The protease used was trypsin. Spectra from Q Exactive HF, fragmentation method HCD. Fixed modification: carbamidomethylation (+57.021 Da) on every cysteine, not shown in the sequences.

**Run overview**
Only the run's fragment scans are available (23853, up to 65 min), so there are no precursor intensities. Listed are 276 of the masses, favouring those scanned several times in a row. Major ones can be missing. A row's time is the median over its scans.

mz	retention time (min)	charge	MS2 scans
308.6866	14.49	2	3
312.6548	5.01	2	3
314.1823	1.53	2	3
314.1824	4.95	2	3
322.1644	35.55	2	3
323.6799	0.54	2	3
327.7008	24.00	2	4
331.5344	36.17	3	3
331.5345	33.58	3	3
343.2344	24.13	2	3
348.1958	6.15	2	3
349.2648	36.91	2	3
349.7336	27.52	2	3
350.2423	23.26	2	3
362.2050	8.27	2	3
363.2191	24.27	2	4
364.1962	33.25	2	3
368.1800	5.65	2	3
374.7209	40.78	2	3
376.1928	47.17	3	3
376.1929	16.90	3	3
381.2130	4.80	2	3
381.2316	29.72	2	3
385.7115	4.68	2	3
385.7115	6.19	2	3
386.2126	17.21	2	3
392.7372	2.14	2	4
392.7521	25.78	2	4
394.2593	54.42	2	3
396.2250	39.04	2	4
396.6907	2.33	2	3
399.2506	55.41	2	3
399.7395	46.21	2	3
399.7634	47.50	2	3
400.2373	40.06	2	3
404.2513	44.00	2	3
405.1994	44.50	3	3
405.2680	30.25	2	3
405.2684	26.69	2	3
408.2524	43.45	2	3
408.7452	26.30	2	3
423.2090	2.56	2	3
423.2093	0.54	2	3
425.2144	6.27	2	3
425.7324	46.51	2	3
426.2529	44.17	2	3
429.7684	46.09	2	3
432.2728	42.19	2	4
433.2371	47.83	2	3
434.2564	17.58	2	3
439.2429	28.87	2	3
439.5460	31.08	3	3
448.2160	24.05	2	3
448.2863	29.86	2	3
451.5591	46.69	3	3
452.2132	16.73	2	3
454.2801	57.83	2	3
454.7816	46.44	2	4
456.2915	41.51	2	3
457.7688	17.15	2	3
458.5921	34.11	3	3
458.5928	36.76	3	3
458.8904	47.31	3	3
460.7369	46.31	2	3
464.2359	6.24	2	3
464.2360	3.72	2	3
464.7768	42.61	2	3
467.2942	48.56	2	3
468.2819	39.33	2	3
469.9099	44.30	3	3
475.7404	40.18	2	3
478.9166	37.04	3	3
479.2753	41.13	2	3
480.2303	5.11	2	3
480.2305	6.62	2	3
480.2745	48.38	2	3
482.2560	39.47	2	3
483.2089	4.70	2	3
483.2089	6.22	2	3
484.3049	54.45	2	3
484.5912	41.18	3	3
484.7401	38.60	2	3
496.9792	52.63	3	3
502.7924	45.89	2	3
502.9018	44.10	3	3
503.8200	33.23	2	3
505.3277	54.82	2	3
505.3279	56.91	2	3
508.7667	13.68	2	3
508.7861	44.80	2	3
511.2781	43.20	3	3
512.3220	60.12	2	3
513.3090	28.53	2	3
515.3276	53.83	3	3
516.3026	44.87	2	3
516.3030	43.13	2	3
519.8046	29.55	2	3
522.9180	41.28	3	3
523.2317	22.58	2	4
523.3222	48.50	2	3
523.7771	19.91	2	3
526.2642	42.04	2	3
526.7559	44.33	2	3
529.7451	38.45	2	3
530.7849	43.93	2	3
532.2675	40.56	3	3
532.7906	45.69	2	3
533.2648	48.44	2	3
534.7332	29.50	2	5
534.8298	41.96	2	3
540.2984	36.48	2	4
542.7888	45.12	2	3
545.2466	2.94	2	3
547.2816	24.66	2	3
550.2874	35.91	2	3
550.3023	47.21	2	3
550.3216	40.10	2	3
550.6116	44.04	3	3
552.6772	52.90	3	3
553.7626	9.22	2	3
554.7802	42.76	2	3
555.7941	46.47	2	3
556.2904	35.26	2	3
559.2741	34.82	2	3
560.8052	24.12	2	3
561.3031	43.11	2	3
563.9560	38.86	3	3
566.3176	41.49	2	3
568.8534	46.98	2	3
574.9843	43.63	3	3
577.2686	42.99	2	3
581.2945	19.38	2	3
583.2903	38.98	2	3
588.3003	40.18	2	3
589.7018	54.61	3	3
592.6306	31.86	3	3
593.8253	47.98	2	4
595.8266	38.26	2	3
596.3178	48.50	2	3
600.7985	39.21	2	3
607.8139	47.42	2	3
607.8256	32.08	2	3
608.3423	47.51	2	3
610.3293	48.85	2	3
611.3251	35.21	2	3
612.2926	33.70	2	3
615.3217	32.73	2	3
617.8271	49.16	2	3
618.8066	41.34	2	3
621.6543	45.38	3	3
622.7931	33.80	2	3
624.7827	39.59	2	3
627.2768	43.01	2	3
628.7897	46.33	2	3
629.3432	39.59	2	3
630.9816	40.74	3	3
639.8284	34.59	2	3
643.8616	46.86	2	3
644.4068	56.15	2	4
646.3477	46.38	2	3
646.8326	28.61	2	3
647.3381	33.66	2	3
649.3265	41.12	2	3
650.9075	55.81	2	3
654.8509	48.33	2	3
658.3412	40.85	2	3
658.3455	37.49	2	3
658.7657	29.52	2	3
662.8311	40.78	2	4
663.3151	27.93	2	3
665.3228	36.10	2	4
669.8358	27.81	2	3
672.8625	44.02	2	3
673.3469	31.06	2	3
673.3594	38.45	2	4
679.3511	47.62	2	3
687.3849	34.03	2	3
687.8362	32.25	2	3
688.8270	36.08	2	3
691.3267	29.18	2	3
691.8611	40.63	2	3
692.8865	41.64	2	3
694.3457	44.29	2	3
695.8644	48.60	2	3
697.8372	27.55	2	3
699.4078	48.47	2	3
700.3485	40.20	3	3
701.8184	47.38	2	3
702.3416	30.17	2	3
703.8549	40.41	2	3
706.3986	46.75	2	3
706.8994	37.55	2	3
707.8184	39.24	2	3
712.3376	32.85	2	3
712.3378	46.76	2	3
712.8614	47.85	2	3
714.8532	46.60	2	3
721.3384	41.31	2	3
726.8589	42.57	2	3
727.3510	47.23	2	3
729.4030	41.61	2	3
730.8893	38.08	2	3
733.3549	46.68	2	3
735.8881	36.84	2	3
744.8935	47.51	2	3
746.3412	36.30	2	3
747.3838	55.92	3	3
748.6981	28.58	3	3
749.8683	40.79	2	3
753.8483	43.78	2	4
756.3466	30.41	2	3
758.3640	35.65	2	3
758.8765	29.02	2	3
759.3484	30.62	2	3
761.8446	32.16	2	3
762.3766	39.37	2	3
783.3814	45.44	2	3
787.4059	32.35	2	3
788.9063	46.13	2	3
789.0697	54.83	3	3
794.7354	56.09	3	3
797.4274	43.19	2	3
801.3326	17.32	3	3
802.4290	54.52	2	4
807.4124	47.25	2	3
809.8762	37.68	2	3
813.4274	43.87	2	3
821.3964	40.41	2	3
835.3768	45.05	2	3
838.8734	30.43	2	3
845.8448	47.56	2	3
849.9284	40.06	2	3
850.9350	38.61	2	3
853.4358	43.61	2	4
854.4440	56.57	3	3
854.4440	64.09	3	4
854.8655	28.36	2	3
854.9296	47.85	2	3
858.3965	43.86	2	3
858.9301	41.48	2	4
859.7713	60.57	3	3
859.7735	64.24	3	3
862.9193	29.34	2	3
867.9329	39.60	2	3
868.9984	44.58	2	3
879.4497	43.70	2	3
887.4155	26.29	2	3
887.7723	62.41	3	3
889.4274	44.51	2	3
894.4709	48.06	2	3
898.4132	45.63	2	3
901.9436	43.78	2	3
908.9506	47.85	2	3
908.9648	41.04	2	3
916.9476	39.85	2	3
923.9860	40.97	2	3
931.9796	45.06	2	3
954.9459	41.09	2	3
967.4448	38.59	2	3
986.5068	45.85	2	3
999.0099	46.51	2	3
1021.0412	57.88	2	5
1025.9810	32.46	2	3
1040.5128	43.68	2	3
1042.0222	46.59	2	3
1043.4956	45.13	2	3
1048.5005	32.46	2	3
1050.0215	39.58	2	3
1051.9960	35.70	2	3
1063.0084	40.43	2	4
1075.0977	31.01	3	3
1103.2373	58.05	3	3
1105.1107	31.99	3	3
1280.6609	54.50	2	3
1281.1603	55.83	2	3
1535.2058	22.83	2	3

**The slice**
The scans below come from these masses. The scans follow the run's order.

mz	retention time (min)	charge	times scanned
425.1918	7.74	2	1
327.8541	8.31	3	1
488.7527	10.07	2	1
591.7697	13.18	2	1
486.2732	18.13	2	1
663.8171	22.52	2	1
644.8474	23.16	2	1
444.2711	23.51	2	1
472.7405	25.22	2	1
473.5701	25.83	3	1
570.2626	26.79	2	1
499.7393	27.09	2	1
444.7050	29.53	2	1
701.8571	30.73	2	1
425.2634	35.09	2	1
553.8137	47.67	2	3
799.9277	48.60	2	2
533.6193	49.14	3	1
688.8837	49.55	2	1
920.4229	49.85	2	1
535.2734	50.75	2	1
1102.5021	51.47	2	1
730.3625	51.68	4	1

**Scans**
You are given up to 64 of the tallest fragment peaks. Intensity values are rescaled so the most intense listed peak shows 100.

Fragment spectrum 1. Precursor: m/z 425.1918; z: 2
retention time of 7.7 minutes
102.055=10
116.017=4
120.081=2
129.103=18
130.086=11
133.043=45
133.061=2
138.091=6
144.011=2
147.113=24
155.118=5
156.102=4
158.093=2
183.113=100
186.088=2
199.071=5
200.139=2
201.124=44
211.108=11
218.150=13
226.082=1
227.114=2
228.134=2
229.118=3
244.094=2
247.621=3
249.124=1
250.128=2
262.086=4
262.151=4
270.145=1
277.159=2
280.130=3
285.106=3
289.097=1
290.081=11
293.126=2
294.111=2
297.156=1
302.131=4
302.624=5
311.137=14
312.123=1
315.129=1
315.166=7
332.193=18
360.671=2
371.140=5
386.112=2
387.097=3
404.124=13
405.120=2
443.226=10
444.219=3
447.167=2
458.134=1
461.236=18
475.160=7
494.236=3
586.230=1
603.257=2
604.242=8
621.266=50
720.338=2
Fragment assignments:
y1 147.11
y2 218.15
y3 332.19
y4 461.24
y5 621.27
y5²⁺ 311.14
y6 720.34
y6²⁺ 360.67
b2 229.12
y1-H2O 129.10
y1-NH3 130.09
y2-H2O 200.14
y3-NH3 315.17
y4-H2O 443.23
y5-H2O 603.26
y5-NH3 604.24
y5-H2O²⁺ 302.13
y5-NH3²⁺ 302.62
b2-H2O 211.11
b3-H2O 371.14
a1 102.06
a2 201.12
int. NA-CO 158.09
int. NA 186.09
int. EN-H2O 226.08
int. EN 244.09
int. CE-CO 262.09
int. CE 290.08
int. ENA 315.13
int. CEN-H2O 386.11
int. CEN 404.12
int. CENA 475.16
imm. C(cam) 133.04
First choice: EVCENAK
P(correct): 99%

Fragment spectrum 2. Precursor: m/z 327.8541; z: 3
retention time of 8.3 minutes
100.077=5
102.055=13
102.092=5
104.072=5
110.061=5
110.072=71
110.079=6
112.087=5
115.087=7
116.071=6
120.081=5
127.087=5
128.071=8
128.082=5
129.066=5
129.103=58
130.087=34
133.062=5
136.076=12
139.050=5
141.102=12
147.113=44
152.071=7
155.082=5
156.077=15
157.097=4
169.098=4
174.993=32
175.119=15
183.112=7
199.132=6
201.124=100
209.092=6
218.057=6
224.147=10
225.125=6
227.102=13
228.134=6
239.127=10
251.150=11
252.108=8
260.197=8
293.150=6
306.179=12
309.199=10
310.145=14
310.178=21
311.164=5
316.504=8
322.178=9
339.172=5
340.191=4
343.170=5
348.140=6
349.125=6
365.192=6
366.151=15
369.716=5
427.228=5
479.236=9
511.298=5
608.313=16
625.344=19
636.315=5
Fragment assignments:
y1 147.11
y2 260.20
y3²⁺ 199.13
y4 511.30
y5 625.34
y6²⁺ 369.72
y7²⁺ 427.23
b5²⁺ 293.15
y1-H2O 129.10
y1-NH3 130.09
y5-NH3 608.31
b2-NH3 227.10
b3-NH3 340.19
precursor-NH3³⁺ 322.18
int. NHL 365.19
int. NNH 366.15
int. INNH 479.24
imm. H 110.07
First choice: KDINNHLK
P(correct): 99%

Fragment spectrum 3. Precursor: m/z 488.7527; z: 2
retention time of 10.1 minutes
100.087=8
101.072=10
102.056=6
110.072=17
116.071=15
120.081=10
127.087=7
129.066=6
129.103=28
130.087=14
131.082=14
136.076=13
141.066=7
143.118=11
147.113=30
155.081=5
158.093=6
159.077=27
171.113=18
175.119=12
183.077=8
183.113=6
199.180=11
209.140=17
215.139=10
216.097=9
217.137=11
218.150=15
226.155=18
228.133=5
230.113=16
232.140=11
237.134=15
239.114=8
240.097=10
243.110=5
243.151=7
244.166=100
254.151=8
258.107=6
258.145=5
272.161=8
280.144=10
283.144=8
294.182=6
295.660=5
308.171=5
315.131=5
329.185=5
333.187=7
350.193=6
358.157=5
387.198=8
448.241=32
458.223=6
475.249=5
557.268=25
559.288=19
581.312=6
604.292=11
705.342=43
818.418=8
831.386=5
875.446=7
Fragment assignments:
y1 147.11
y2 218.15
y4 475.25
y5 604.29
y6 705.34
y7 818.42
y8 875.45
b2 159.08
b3 272.16
y1-H2O 129.10
y1-NH3 130.09
y3-H2O 329.19
y4-NH3 458.22
b2-H2O 141.07
b3-H2O 254.15
a2 131.08
a3 244.17
imm. Q 101.07
imm. E 102.06
First choice: TGITEQEAK
P(correct): 99%

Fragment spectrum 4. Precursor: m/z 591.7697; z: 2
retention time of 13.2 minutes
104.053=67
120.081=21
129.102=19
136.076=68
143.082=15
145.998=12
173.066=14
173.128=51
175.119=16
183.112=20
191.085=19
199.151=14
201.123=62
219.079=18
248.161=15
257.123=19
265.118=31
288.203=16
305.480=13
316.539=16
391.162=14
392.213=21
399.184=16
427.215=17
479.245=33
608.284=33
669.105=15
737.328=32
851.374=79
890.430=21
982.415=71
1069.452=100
Fragment assignments:
y2 248.16
y4 392.21
y5 479.25
y6 608.28
y7 737.33
y8 851.37
y9 982.42
y10 1069.45
b2 201.12
y1-H2O 129.10
b2-H2O 183.11
a2 173.13
int. SM-CO 191.09
int. SM 219.08
imm. M 104.05
First choice: ISMNEESSGTK
P(correct): 99%

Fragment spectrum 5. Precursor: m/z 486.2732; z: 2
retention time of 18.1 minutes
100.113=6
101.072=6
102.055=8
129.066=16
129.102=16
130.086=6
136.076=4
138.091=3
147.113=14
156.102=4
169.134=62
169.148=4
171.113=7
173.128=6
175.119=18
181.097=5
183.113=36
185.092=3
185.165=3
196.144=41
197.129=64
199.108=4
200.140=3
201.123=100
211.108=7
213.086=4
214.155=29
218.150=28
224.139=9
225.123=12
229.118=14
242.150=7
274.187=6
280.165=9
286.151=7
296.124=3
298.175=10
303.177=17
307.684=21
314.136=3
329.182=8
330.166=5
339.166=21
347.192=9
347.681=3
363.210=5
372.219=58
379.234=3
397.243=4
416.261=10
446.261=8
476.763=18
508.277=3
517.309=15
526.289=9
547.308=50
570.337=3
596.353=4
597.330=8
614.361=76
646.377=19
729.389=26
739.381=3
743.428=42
Fragment assignments:
y1 147.11
y2 218.15
y3 347.19
y4 446.26
y5 547.31
y6 646.38
y7 743.43
y7²⁺ 372.22
b2 229.12
b5 526.29
y1-H2O 129.10
y1-NH3 130.09
y2-H2O 200.14
y3-H2O 329.18
y3-NH3 330.17
y7-H2O²⁺ 363.21
b2-H2O 211.11
b5-H2O 508.28
a1 102.06
a2 201.12
a3 298.18
int. VPVT 397.24
First choice: EVPVTVEAK
P(correct): 99%

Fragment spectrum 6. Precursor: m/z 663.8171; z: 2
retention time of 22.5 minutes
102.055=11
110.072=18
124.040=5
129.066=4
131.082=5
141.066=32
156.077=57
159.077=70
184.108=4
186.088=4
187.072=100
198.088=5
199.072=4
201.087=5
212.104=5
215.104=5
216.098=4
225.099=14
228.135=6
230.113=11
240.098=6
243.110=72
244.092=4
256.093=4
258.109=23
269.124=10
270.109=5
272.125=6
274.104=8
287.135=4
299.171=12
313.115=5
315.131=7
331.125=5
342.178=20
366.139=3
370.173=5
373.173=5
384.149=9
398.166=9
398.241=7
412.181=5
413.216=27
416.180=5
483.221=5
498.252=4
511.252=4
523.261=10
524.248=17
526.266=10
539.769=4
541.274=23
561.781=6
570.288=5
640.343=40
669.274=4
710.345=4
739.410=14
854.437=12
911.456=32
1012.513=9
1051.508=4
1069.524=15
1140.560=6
Fragment assignments:
y1 156.08
y2 243.11
y3 342.18
y4 413.22
y5 541.27
y6 640.34
y7 739.41
y8 854.44
y9 911.46
y10 1012.51
y11 1069.52
y12 1140.56
b2 187.07
b3 258.11
b4 315.13
b5 416.18
y2-H2O 225.10
y5-H2O 523.26
y5-NH3 524.25
y11-H2O 1051.51
y11-H2O²⁺ 526.27
y12-H2O²⁺ 561.78
b3-H2O 240.10
b5-H2O 398.17
a2 159.08
a3 230.11
a4 287.14
int. AG 129.07
int. GTG-H2O 198.09
int. EA 201.09
int. DV 215.10
int. GTG 216.10
int. VQ 228.14
int. TGD-H2O 256.09
int. GDV 272.13
int. TGD 274.10
int. VQA 299.17
int. GTGD 331.13
int. TGDV 373.17
int. VVQA 398.24
imm. E 102.06
imm. H 110.07
First choice: GEAGTGDVVQAVSH
P(correct): 99%

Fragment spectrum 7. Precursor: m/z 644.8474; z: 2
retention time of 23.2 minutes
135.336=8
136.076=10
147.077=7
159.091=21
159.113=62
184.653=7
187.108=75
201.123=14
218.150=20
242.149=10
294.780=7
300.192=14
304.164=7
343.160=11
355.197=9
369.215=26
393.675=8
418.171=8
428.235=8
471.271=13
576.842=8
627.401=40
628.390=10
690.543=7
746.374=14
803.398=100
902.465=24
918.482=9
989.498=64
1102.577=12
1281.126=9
Fragment assignments:
y8 746.37
y9 803.40
y10 902.47
y11 989.50
y12 1102.58
b2 187.11
b3 300.19
b4-H2O 369.22
a2 159.11
int. IS 201.12
int. TSGP 343.16
First choice: SVISVGTGTSGPAR
P(correct): 90%

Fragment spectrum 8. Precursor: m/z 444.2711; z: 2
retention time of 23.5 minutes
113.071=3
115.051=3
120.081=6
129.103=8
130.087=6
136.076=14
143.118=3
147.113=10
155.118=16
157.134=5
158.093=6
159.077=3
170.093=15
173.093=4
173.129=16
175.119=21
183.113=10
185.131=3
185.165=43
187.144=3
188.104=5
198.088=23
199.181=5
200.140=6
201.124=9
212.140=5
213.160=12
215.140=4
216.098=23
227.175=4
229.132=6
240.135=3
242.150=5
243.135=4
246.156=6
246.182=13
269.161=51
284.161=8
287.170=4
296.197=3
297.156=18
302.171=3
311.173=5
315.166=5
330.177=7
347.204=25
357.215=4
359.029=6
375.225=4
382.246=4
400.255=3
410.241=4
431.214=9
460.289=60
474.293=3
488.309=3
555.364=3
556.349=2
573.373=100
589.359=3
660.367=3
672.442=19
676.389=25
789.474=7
Fragment assignments:
y1 175.12
y2 246.16
y3 347.20
y4 460.29
y5 573.37
y6 672.44
b2 115.05
b3 216.10
b4 315.17
y1-NH3 158.09
y2-NH3 229.13
y3-NH3 330.18
y5-H2O 555.36
y5-NH3 556.35
b3-H2O 198.09
b4-H2O 297.16
b5-H2O 410.24
a3 188.10
a4 287.17
int. GT 159.08
int. TA 173.09
int. TV-CO 173.13
int. TV-H2O 183.11
int. VL-CO 185.17
int. LT-CO 187.14
int. LL-CO 199.18
int. TV 201.12
int. VL 213.16
int. LT 215.14
int. LL 227.18
First choice: GGTVLLTAR
P(correct): 99%

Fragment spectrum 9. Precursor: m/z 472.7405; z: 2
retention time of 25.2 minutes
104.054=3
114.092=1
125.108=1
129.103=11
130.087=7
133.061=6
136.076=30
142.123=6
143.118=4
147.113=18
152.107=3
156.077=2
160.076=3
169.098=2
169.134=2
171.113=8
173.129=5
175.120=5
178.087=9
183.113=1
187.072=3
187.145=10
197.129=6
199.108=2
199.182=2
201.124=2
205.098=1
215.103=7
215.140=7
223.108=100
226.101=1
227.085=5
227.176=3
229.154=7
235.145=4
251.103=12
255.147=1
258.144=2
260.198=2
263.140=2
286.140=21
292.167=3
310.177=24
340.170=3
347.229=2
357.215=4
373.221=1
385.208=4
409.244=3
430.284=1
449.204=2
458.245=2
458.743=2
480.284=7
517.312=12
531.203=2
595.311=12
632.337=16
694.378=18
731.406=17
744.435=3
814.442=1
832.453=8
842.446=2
Fragment assignments:
y1 147.11
y2 310.18
y3 409.24
y4 480.28
y5 595.31
y6 694.38
b2 251.10
y1-H2O 129.10
y1-NH3 130.09
y2-H2O 292.17
a2 223.11
int. AV-CO 143.12
int. AV 171.11
int. DA 187.07
int. VD 215.10
int. YV-CO 235.15
int. YV 263.14
int. VDA 286.14
int. VDAV 385.21
int. YVDA 449.20
imm. Y 136.08
First choice: SYVDAVYK
P(correct): 99%

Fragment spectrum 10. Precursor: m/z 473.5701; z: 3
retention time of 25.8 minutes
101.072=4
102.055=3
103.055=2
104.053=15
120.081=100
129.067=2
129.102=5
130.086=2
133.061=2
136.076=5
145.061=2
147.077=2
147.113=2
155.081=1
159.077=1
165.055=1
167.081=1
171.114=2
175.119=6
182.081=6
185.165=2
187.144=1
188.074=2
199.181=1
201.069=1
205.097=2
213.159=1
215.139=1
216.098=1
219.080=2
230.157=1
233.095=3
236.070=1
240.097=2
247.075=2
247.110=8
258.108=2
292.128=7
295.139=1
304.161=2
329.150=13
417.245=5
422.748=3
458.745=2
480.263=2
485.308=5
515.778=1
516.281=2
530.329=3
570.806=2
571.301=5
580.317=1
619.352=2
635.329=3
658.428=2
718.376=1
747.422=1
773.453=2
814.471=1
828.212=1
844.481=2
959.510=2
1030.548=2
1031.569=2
Fragment assignments:
y1 175.12
y2 304.16
y3 417.25
y4 530.33
y5 658.43
y6 773.45
y7 844.48
y7²⁺ 422.75
y8 959.51
y8²⁺ 480.26
y9 1030.55
y9²⁺ 515.78
y10-H2O²⁺ 570.81
y10-NH3²⁺ 571.30
y11-H2O²⁺ 635.33
a2 233.10
int. ADA 258.11
imm. Q 101.07
imm. E 102.06
imm. M 104.05
y9²⁺+i 516.28
First choice: MEQADADKILER
P(correct): 99%

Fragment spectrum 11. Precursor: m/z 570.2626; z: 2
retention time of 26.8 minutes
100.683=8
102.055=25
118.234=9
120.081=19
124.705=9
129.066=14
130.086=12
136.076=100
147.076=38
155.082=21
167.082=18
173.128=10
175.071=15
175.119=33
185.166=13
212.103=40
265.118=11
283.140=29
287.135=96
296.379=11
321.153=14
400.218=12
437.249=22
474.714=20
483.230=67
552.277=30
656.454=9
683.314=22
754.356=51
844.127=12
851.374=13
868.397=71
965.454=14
Fragment assignments:
y1 175.12
y3 437.25
y4 552.28
y5 683.31
y6 754.36
y7 868.40
y8 965.45
y8²⁺ 483.23
b2 175.07
y7-NH3 851.37
y8-NH3²⁺ 474.71
a2 147.08
int. PN 212.10
int. PNA 283.14
imm. Y 136.08
First choice: SSPNAMDYVR
P(correct): 99%

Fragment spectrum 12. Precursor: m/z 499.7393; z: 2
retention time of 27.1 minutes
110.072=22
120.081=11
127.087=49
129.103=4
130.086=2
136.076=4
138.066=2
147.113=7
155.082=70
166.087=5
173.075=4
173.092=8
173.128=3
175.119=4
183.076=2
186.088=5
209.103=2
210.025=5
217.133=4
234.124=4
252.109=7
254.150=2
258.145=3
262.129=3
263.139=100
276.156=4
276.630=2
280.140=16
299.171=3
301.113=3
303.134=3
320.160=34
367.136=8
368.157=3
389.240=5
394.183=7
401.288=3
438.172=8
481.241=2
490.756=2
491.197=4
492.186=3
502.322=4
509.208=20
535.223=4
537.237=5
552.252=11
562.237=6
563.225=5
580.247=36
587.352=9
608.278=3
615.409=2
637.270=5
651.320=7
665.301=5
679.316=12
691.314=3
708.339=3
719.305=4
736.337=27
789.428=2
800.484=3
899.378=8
Fragment assignments:
y1 166.09
y2 263.14
y3 320.16
b3 280.14
b4 394.18
b5 509.21
b6 580.25
b7 679.32
b8 736.34
b3-H2O 262.13
b5-H2O 491.20
b5-NH3 492.19
b6-H2O 562.24
b6-NH3 563.23
b8-NH3 719.31
a6 552.25
a7 651.32
a8 708.34
int. GP-CO 127.09
int. GP 155.08
int. AH 209.10
int. HN 252.11
int. VGP 254.15
int. NDA 301.11
int. HND 367.14
int. AHND 438.17
imm. H 110.07
imm. F 120.08
First choice: AAHNDAVGPF
P(correct): 99%

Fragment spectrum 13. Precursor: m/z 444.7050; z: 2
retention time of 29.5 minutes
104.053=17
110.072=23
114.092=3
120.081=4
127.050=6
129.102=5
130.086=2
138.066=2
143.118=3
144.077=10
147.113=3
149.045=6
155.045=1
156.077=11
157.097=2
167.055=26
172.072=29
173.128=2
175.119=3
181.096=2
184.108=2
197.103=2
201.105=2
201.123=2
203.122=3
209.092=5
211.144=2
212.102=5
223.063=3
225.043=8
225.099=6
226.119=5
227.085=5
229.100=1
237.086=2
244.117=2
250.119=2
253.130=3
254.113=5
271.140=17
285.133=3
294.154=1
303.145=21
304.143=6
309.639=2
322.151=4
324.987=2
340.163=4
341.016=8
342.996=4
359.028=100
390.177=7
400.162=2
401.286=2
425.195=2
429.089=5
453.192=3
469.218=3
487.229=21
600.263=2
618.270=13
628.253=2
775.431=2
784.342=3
Fragment assignments:
y2 303.15
y3 390.18
y4 487.23
y4²⁺ 244.12
y5 618.27
y5²⁺ 309.64
b2 172.07
b3 271.14
y2-H2O 285.13
y4-H2O 469.22
y5-H2O 600.26
b2-NH3 155.05
b3-H2O 253.13
b3-NH3 254.11
a2 144.08
int. PSH 322.15
int. MPSH 453.19
imm. M 104.05
imm. H 110.07
imm. F 120.08
First choice: NGVMPSHF
P(correct): 99%

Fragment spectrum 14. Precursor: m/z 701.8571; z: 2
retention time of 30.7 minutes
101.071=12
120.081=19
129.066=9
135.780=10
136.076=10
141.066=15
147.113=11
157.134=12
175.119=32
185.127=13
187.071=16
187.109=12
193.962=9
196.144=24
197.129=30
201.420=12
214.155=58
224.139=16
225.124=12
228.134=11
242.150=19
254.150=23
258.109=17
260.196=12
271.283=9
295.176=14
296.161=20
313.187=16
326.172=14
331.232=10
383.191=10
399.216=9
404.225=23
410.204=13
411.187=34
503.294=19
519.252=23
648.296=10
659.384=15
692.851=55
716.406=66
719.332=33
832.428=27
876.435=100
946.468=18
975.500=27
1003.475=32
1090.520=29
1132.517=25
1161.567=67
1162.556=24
Fragment assignments:
y1 175.12
y4 404.23
y5 503.29
y7 659.38
y8 716.41
y9 876.44
y10 975.50
y12 1161.57
b2 242.15
b3 313.19
b2-H2O 224.14
b2-NH3 225.12
b3-H2O 295.18
b3-NH3 296.16
b4-H2O 410.20
b4-NH3 411.19
a1 101.07
a2 214.16
precursor-H2O²⁺ 692.85
int. GA 129.07
int. LA-CO 157.13
int. LA 185.13
int. AD 187.07
int. VGA 228.13
First choice: QLADVCGGVVGATR
P(correct): 99%

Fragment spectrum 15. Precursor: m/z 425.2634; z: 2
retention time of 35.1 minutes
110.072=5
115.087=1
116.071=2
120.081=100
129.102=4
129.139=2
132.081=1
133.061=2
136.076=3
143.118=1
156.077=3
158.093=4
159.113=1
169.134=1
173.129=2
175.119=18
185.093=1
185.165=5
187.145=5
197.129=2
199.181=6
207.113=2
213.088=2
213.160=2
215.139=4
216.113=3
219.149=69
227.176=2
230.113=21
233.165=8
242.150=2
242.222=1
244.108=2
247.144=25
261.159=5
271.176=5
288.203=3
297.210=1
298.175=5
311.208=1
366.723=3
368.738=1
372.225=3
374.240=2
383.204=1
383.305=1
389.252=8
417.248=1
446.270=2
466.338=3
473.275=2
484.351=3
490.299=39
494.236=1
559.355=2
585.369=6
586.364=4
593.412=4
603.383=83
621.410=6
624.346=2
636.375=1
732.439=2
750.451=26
Fragment assignments:
y1 175.12
y2 288.20
y3 389.25
y4 490.30
y5 603.38
y6 750.45
b2 247.14
y1-NH3 158.09
y2-NH3 271.18
y3-NH3 372.23
y4-NH3 473.28
y5-H2O 585.37
y6-H2O 732.44
y6-H2O²⁺ 366.72
a2 219.15
int. LT-CO 187.15
int. LT-H2O 197.13
int. LT 215.14
int. FL-CO 233.17
int. FL 261.16
imm. F 120.08
First choice: VFLTTLR
P(correct): 99%

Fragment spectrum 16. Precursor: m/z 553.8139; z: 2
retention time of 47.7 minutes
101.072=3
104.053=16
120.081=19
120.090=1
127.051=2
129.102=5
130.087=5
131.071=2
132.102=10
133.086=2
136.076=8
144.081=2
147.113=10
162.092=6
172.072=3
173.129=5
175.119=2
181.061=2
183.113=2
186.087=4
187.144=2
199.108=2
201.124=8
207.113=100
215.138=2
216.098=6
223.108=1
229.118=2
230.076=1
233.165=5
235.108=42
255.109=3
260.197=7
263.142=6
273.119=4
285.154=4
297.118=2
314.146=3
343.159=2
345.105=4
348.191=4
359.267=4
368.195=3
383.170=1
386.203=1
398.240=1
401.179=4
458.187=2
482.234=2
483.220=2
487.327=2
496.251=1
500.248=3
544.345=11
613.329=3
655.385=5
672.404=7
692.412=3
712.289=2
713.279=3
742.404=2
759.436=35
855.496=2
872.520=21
Fragment assignments:
y1 147.11
y2 260.20
y3 359.27
y4 487.33
y5 544.35
y6 672.40
y7 759.44
y8 872.52
b2 235.11
b3 348.19
y1-H2O 129.10
y1-NH3 130.09
y7-NH3 742.40
y8-NH3 855.50
a2 207.11
int. LS-CO 173.13
int. LS-H2O 183.11
int. QG 186.09
int. LS 201.12
int. SQ 216.10
int. SQG-H2O 255.11
int. SQG 273.12
int. GQV 285.15
int. QGQ 314.15
int. LSQG 386.20
int. GQVL 398.24
int. SQGQ 401.18
imm. Q 101.07
imm. F 120.08
First choice: SFLSQGQVLK
P(correct): 99%

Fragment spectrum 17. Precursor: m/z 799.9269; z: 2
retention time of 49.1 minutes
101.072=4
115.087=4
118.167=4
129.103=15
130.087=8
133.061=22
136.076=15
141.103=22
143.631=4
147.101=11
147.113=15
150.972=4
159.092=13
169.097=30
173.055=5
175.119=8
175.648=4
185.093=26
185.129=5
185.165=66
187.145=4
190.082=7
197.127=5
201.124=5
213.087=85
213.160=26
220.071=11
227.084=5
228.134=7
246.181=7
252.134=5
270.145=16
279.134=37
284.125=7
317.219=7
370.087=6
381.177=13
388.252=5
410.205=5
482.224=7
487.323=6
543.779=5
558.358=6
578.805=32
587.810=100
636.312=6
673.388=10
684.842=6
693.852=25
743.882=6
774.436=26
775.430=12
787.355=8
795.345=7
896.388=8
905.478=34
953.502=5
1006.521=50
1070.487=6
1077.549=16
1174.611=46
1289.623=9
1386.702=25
Fragment assignments:
y1 147.11
y2 246.18
y3 317.22
y4 388.25
y5 487.32
y6 558.36
y7 673.39
y8 774.44
y9 905.48
y10 1006.52
y11 1077.55
y12 1174.61
y12²⁺ 587.81
y14 1386.70
y14²⁺ 693.85
b2 213.16
y1-H2O 129.10
y1-NH3 130.09
y12-H2O²⁺ 578.81
y13-H2O²⁺ 636.31
y14-H2O²⁺ 684.84
a2 185.17
int. PA-CO 141.10
int. PA 169.10
int. PD-CO 185.09
int. VP 197.13
int. PD 213.09
int. PAT-H2O 252.13
int. PAT 270.15
int. DPA 284.13
int. PDPA 381.18
int. PDPAT 482.22
First choice: IVPDPATMTDAVAAVK
P(correct): 99%

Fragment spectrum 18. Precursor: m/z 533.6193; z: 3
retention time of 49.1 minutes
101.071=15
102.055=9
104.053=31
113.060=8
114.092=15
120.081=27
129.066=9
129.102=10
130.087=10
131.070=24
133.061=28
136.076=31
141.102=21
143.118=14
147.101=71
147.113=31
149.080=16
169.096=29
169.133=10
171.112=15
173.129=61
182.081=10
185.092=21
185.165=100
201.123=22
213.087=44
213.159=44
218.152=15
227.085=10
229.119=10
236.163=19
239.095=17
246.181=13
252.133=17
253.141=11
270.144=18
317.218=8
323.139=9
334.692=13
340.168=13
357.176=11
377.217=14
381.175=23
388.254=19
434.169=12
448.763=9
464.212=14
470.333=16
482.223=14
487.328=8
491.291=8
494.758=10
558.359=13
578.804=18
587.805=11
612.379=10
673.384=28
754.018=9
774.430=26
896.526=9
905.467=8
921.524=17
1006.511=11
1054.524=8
The same neutral mass as scan 17, in a different charge state and at about the same time. Recurring here: scan 17's y4, y5, y6, y7, y8, y9, y10 and y12²⁺.
Fragment assignments:
y1 147.11
y2 246.18
y3 317.22
y4 388.25
y5 487.33
y6 558.36
y7 673.38
y8 774.43
y9 905.47
y10 1006.51
y12²⁺ 587.81
b2 213.16
y1-H2O 129.10
y1-NH3 130.09
y10-H2O²⁺ 494.76
y12-H2O²⁺ 578.80
a2 185.17
int. PAT-H2O 252.13
int. PAT 270.14
int. DAVA 357.18
int. PDPA 381.18
int. PDPAT 482.22
imm. M 104.05
First choice: IVPDPATMTDAVAAVK
P(correct): 99%

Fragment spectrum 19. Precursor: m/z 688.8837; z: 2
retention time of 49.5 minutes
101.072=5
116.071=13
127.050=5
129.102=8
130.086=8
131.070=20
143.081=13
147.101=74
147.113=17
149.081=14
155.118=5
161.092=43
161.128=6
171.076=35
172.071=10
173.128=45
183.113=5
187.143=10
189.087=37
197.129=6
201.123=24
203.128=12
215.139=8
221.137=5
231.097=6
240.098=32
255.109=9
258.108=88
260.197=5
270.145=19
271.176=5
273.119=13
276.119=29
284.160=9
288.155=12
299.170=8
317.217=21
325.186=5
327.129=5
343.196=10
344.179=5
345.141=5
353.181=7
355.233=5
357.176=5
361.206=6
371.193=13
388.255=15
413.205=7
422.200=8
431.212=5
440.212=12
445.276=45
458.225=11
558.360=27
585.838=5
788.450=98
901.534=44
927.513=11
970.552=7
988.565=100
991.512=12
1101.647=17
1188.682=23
Fragment assignments:
y1 147.11
y2 260.20
y3 317.22
y4 388.26
y5 445.28
y6 558.36
y8 788.45
y9 901.53
y10 988.57
y11 1101.65
y12 1188.68
b2 189.09
b3 276.12
y1-H2O 129.10
y1-NH3 130.09
y10-H2O 970.55
y12-H2O²⁺ 585.84
b2-H2O 171.08
b3-H2O 258.11
b4-H2O 371.19
b5-H2O 458.23
a2 161.09
int. SL-CO 173.13
int. SL-H2O 183.11
int. IT-CO 187.14
int. IT-H2O 197.13
int. SL 201.12
int. IT 215.14
int. TE 231.10
int. SSL-H2O 270.15
int. SSL 288.16
int. IGAG 299.17
int. ITE 344.18
int. SITE 431.21
First choice: TSSLSITEIGAGLK
P(correct): 99%

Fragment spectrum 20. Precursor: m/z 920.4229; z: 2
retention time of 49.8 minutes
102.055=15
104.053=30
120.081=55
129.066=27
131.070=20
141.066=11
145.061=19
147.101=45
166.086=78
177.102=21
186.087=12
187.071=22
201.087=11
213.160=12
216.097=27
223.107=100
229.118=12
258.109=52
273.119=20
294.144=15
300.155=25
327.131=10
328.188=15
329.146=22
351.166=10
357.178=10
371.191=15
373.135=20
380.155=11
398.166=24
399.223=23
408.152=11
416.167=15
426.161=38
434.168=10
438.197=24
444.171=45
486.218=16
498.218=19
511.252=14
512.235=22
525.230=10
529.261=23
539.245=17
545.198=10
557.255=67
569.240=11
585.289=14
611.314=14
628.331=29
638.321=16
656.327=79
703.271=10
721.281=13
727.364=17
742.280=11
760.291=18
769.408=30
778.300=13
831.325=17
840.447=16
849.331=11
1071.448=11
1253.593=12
Fragment assignments:
y1 166.09
y2 223.11
y3 294.14
y4 351.17
y5 438.20
y6 569.24
y12 1071.45
b2 129.07
b3 258.11
b4 329.15
b5 444.17
b6 557.26
b7 656.33
b8 769.41
b9 840.45
b5-H2O 426.16
b6-H2O 539.25
b7-H2O 638.32
b14-H2O 1253.59
a6 529.26
a7 628.33
int. SG 145.06
int. AGG 186.09
int. GE 187.07
int. EA 201.09
int. LV 213.16
int. GGT 216.10
int. DL 229.12
int. SGAG 273.12
int. ADL 300.16
int. DLV 328.19
int. GEAD 373.14
int. ADLV 399.22
imm. E 102.06
imm. M 104.05
imm. F 120.08
First choice: AGEADLVIAGGTESMSGAGF
P(correct): 99%

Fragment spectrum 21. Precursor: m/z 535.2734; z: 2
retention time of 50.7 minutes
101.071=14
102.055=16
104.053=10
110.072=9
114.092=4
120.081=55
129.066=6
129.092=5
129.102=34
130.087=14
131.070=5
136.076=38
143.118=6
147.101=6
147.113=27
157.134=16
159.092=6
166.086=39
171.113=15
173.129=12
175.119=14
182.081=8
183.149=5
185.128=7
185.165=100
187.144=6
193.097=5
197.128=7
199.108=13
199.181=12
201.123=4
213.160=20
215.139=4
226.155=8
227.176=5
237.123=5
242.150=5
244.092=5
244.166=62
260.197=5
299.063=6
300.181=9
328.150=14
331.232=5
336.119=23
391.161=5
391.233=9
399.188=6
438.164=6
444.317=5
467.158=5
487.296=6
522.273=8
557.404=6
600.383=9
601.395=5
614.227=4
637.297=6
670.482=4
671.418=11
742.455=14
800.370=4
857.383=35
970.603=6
Fragment assignments:
y1 147.11
y2 244.17
y3 391.23
y4 522.27
y5 637.30
y6 800.37
y7 857.38
b2 213.16
y1-H2O 129.10
y1-NH3 130.09
y2-H2O 226.16
a2 185.17
int. IG-CO 143.12
int. IG 171.11
int. GYD 336.12
int. GYDM 467.16
imm. M 104.05
imm. F 120.08
imm. Y 136.08
First choice: VIGYDMFPK
P(correct): 99%

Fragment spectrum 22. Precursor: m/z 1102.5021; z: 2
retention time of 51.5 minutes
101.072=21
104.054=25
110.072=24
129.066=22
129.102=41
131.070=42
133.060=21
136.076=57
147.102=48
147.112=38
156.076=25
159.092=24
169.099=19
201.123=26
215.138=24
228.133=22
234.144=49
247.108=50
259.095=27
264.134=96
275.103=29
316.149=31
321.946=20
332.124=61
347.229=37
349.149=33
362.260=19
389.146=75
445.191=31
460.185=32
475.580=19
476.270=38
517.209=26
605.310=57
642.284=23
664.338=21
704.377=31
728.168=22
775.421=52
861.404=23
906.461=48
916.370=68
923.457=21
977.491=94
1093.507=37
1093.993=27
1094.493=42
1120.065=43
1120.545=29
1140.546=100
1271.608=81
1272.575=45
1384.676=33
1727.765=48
Fragment assignments:
y1 147.11
y2 234.14
y3 347.23
y4 476.27
y5 605.31
y6 704.38
y7 775.42
y8 906.46
y9 977.49
y10 1140.55
y11 1271.61
y12 1384.68
y16 1727.77
b3 349.15
y1-H2O 129.10
b2-NH3 275.10
b3-NH3 332.12
b4-NH3 389.15
b5-NH3 460.19
b6-NH3 517.21
b10-NH3 916.37
a1 101.07
a2 264.13
precursor-H2O²⁺ 1093.51
precursor-NH3²⁺ 1093.99
int. GA 129.07
int. LS 201.12
int. NL 228.13
imm. M 104.05
imm. Y 136.08
precursor-NH3²⁺+i 1094.49
First choice: QYGGAGGDNLMYAMAVEELSK
P(correct): 99%

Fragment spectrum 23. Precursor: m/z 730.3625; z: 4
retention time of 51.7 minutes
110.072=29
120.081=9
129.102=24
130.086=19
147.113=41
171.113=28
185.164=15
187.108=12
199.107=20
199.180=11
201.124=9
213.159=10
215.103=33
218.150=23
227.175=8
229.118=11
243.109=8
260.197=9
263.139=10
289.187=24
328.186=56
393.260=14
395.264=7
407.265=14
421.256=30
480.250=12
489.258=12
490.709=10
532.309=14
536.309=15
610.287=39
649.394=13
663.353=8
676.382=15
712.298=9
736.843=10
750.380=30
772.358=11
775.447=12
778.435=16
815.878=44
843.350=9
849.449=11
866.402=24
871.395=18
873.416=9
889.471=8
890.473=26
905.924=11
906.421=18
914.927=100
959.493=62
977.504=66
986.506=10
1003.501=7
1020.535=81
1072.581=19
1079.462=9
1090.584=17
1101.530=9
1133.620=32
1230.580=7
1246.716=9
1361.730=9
Fragment assignments:
y1 147.11
y2 218.15
y3 289.19
y6 532.31
y7 663.35
y8 750.38
y9 849.45
y10 986.51
y11 1101.53
y12 1230.58
y14²⁺ 736.84
y15²⁺ 772.36
y16²⁺ 815.88
y17²⁺ 866.40
y18²⁺ 914.93
y18³⁺ 610.29
b2 213.16
b4 421.26
b7 676.38
b8 775.45
b9 890.47
b10 977.50
b10²⁺ 489.26
b11 1090.58
y1-H2O 129.10
y1-NH3 130.09
y2-NH3 201.12
y18-H2O²⁺ 905.92
y18-NH3²⁺ 906.42
b10-H2O 959.49
b10-H2O²⁺ 480.25
b11-H2O 1072.58
a2 185.16
a4 393.26
int. VA 171.11
int. SV 187.11
int. PT 199.11
int. VD 215.10
int. NQ 243.11
imm. H 110.07
First choice: VLAHPASVDSIPTSANQEDHVSMGSVAAK
P(correct): 99%

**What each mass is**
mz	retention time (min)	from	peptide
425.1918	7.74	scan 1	EVCENAK
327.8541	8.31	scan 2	KDINNHLK
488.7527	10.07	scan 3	TGITEQEAK
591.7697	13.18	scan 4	ISMNEESSGTK
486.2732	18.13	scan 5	EVPVTVEAK
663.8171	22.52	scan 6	GEAGTGDVVQAVSH
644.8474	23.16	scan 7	SVISVGTGTSGPAR
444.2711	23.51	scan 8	GGTVLLTAR
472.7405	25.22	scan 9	SYVDAVYK
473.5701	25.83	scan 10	MEQADADKILER
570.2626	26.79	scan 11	SSPNAMDYVR
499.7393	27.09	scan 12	AAHNDAVGPF
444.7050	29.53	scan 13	NGVMPSHF
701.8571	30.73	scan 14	QLADVCGGVVGATR
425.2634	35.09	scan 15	VFLTTLR
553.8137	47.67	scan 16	SFLSQGQVLK
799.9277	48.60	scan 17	IVPDPATMTDAVAAVK
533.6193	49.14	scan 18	IVPDPATMTDAVAAVK
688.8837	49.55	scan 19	TSSLSITEIGAGLK
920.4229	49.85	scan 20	AGEADLVIAGGTESMSGAGF
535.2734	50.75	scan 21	VIGYDMFPK
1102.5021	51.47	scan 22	QYGGAGGDNLMYAMAVEELSK
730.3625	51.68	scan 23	VLAHPASVDSIPTSANQEDHVSMGSVAAK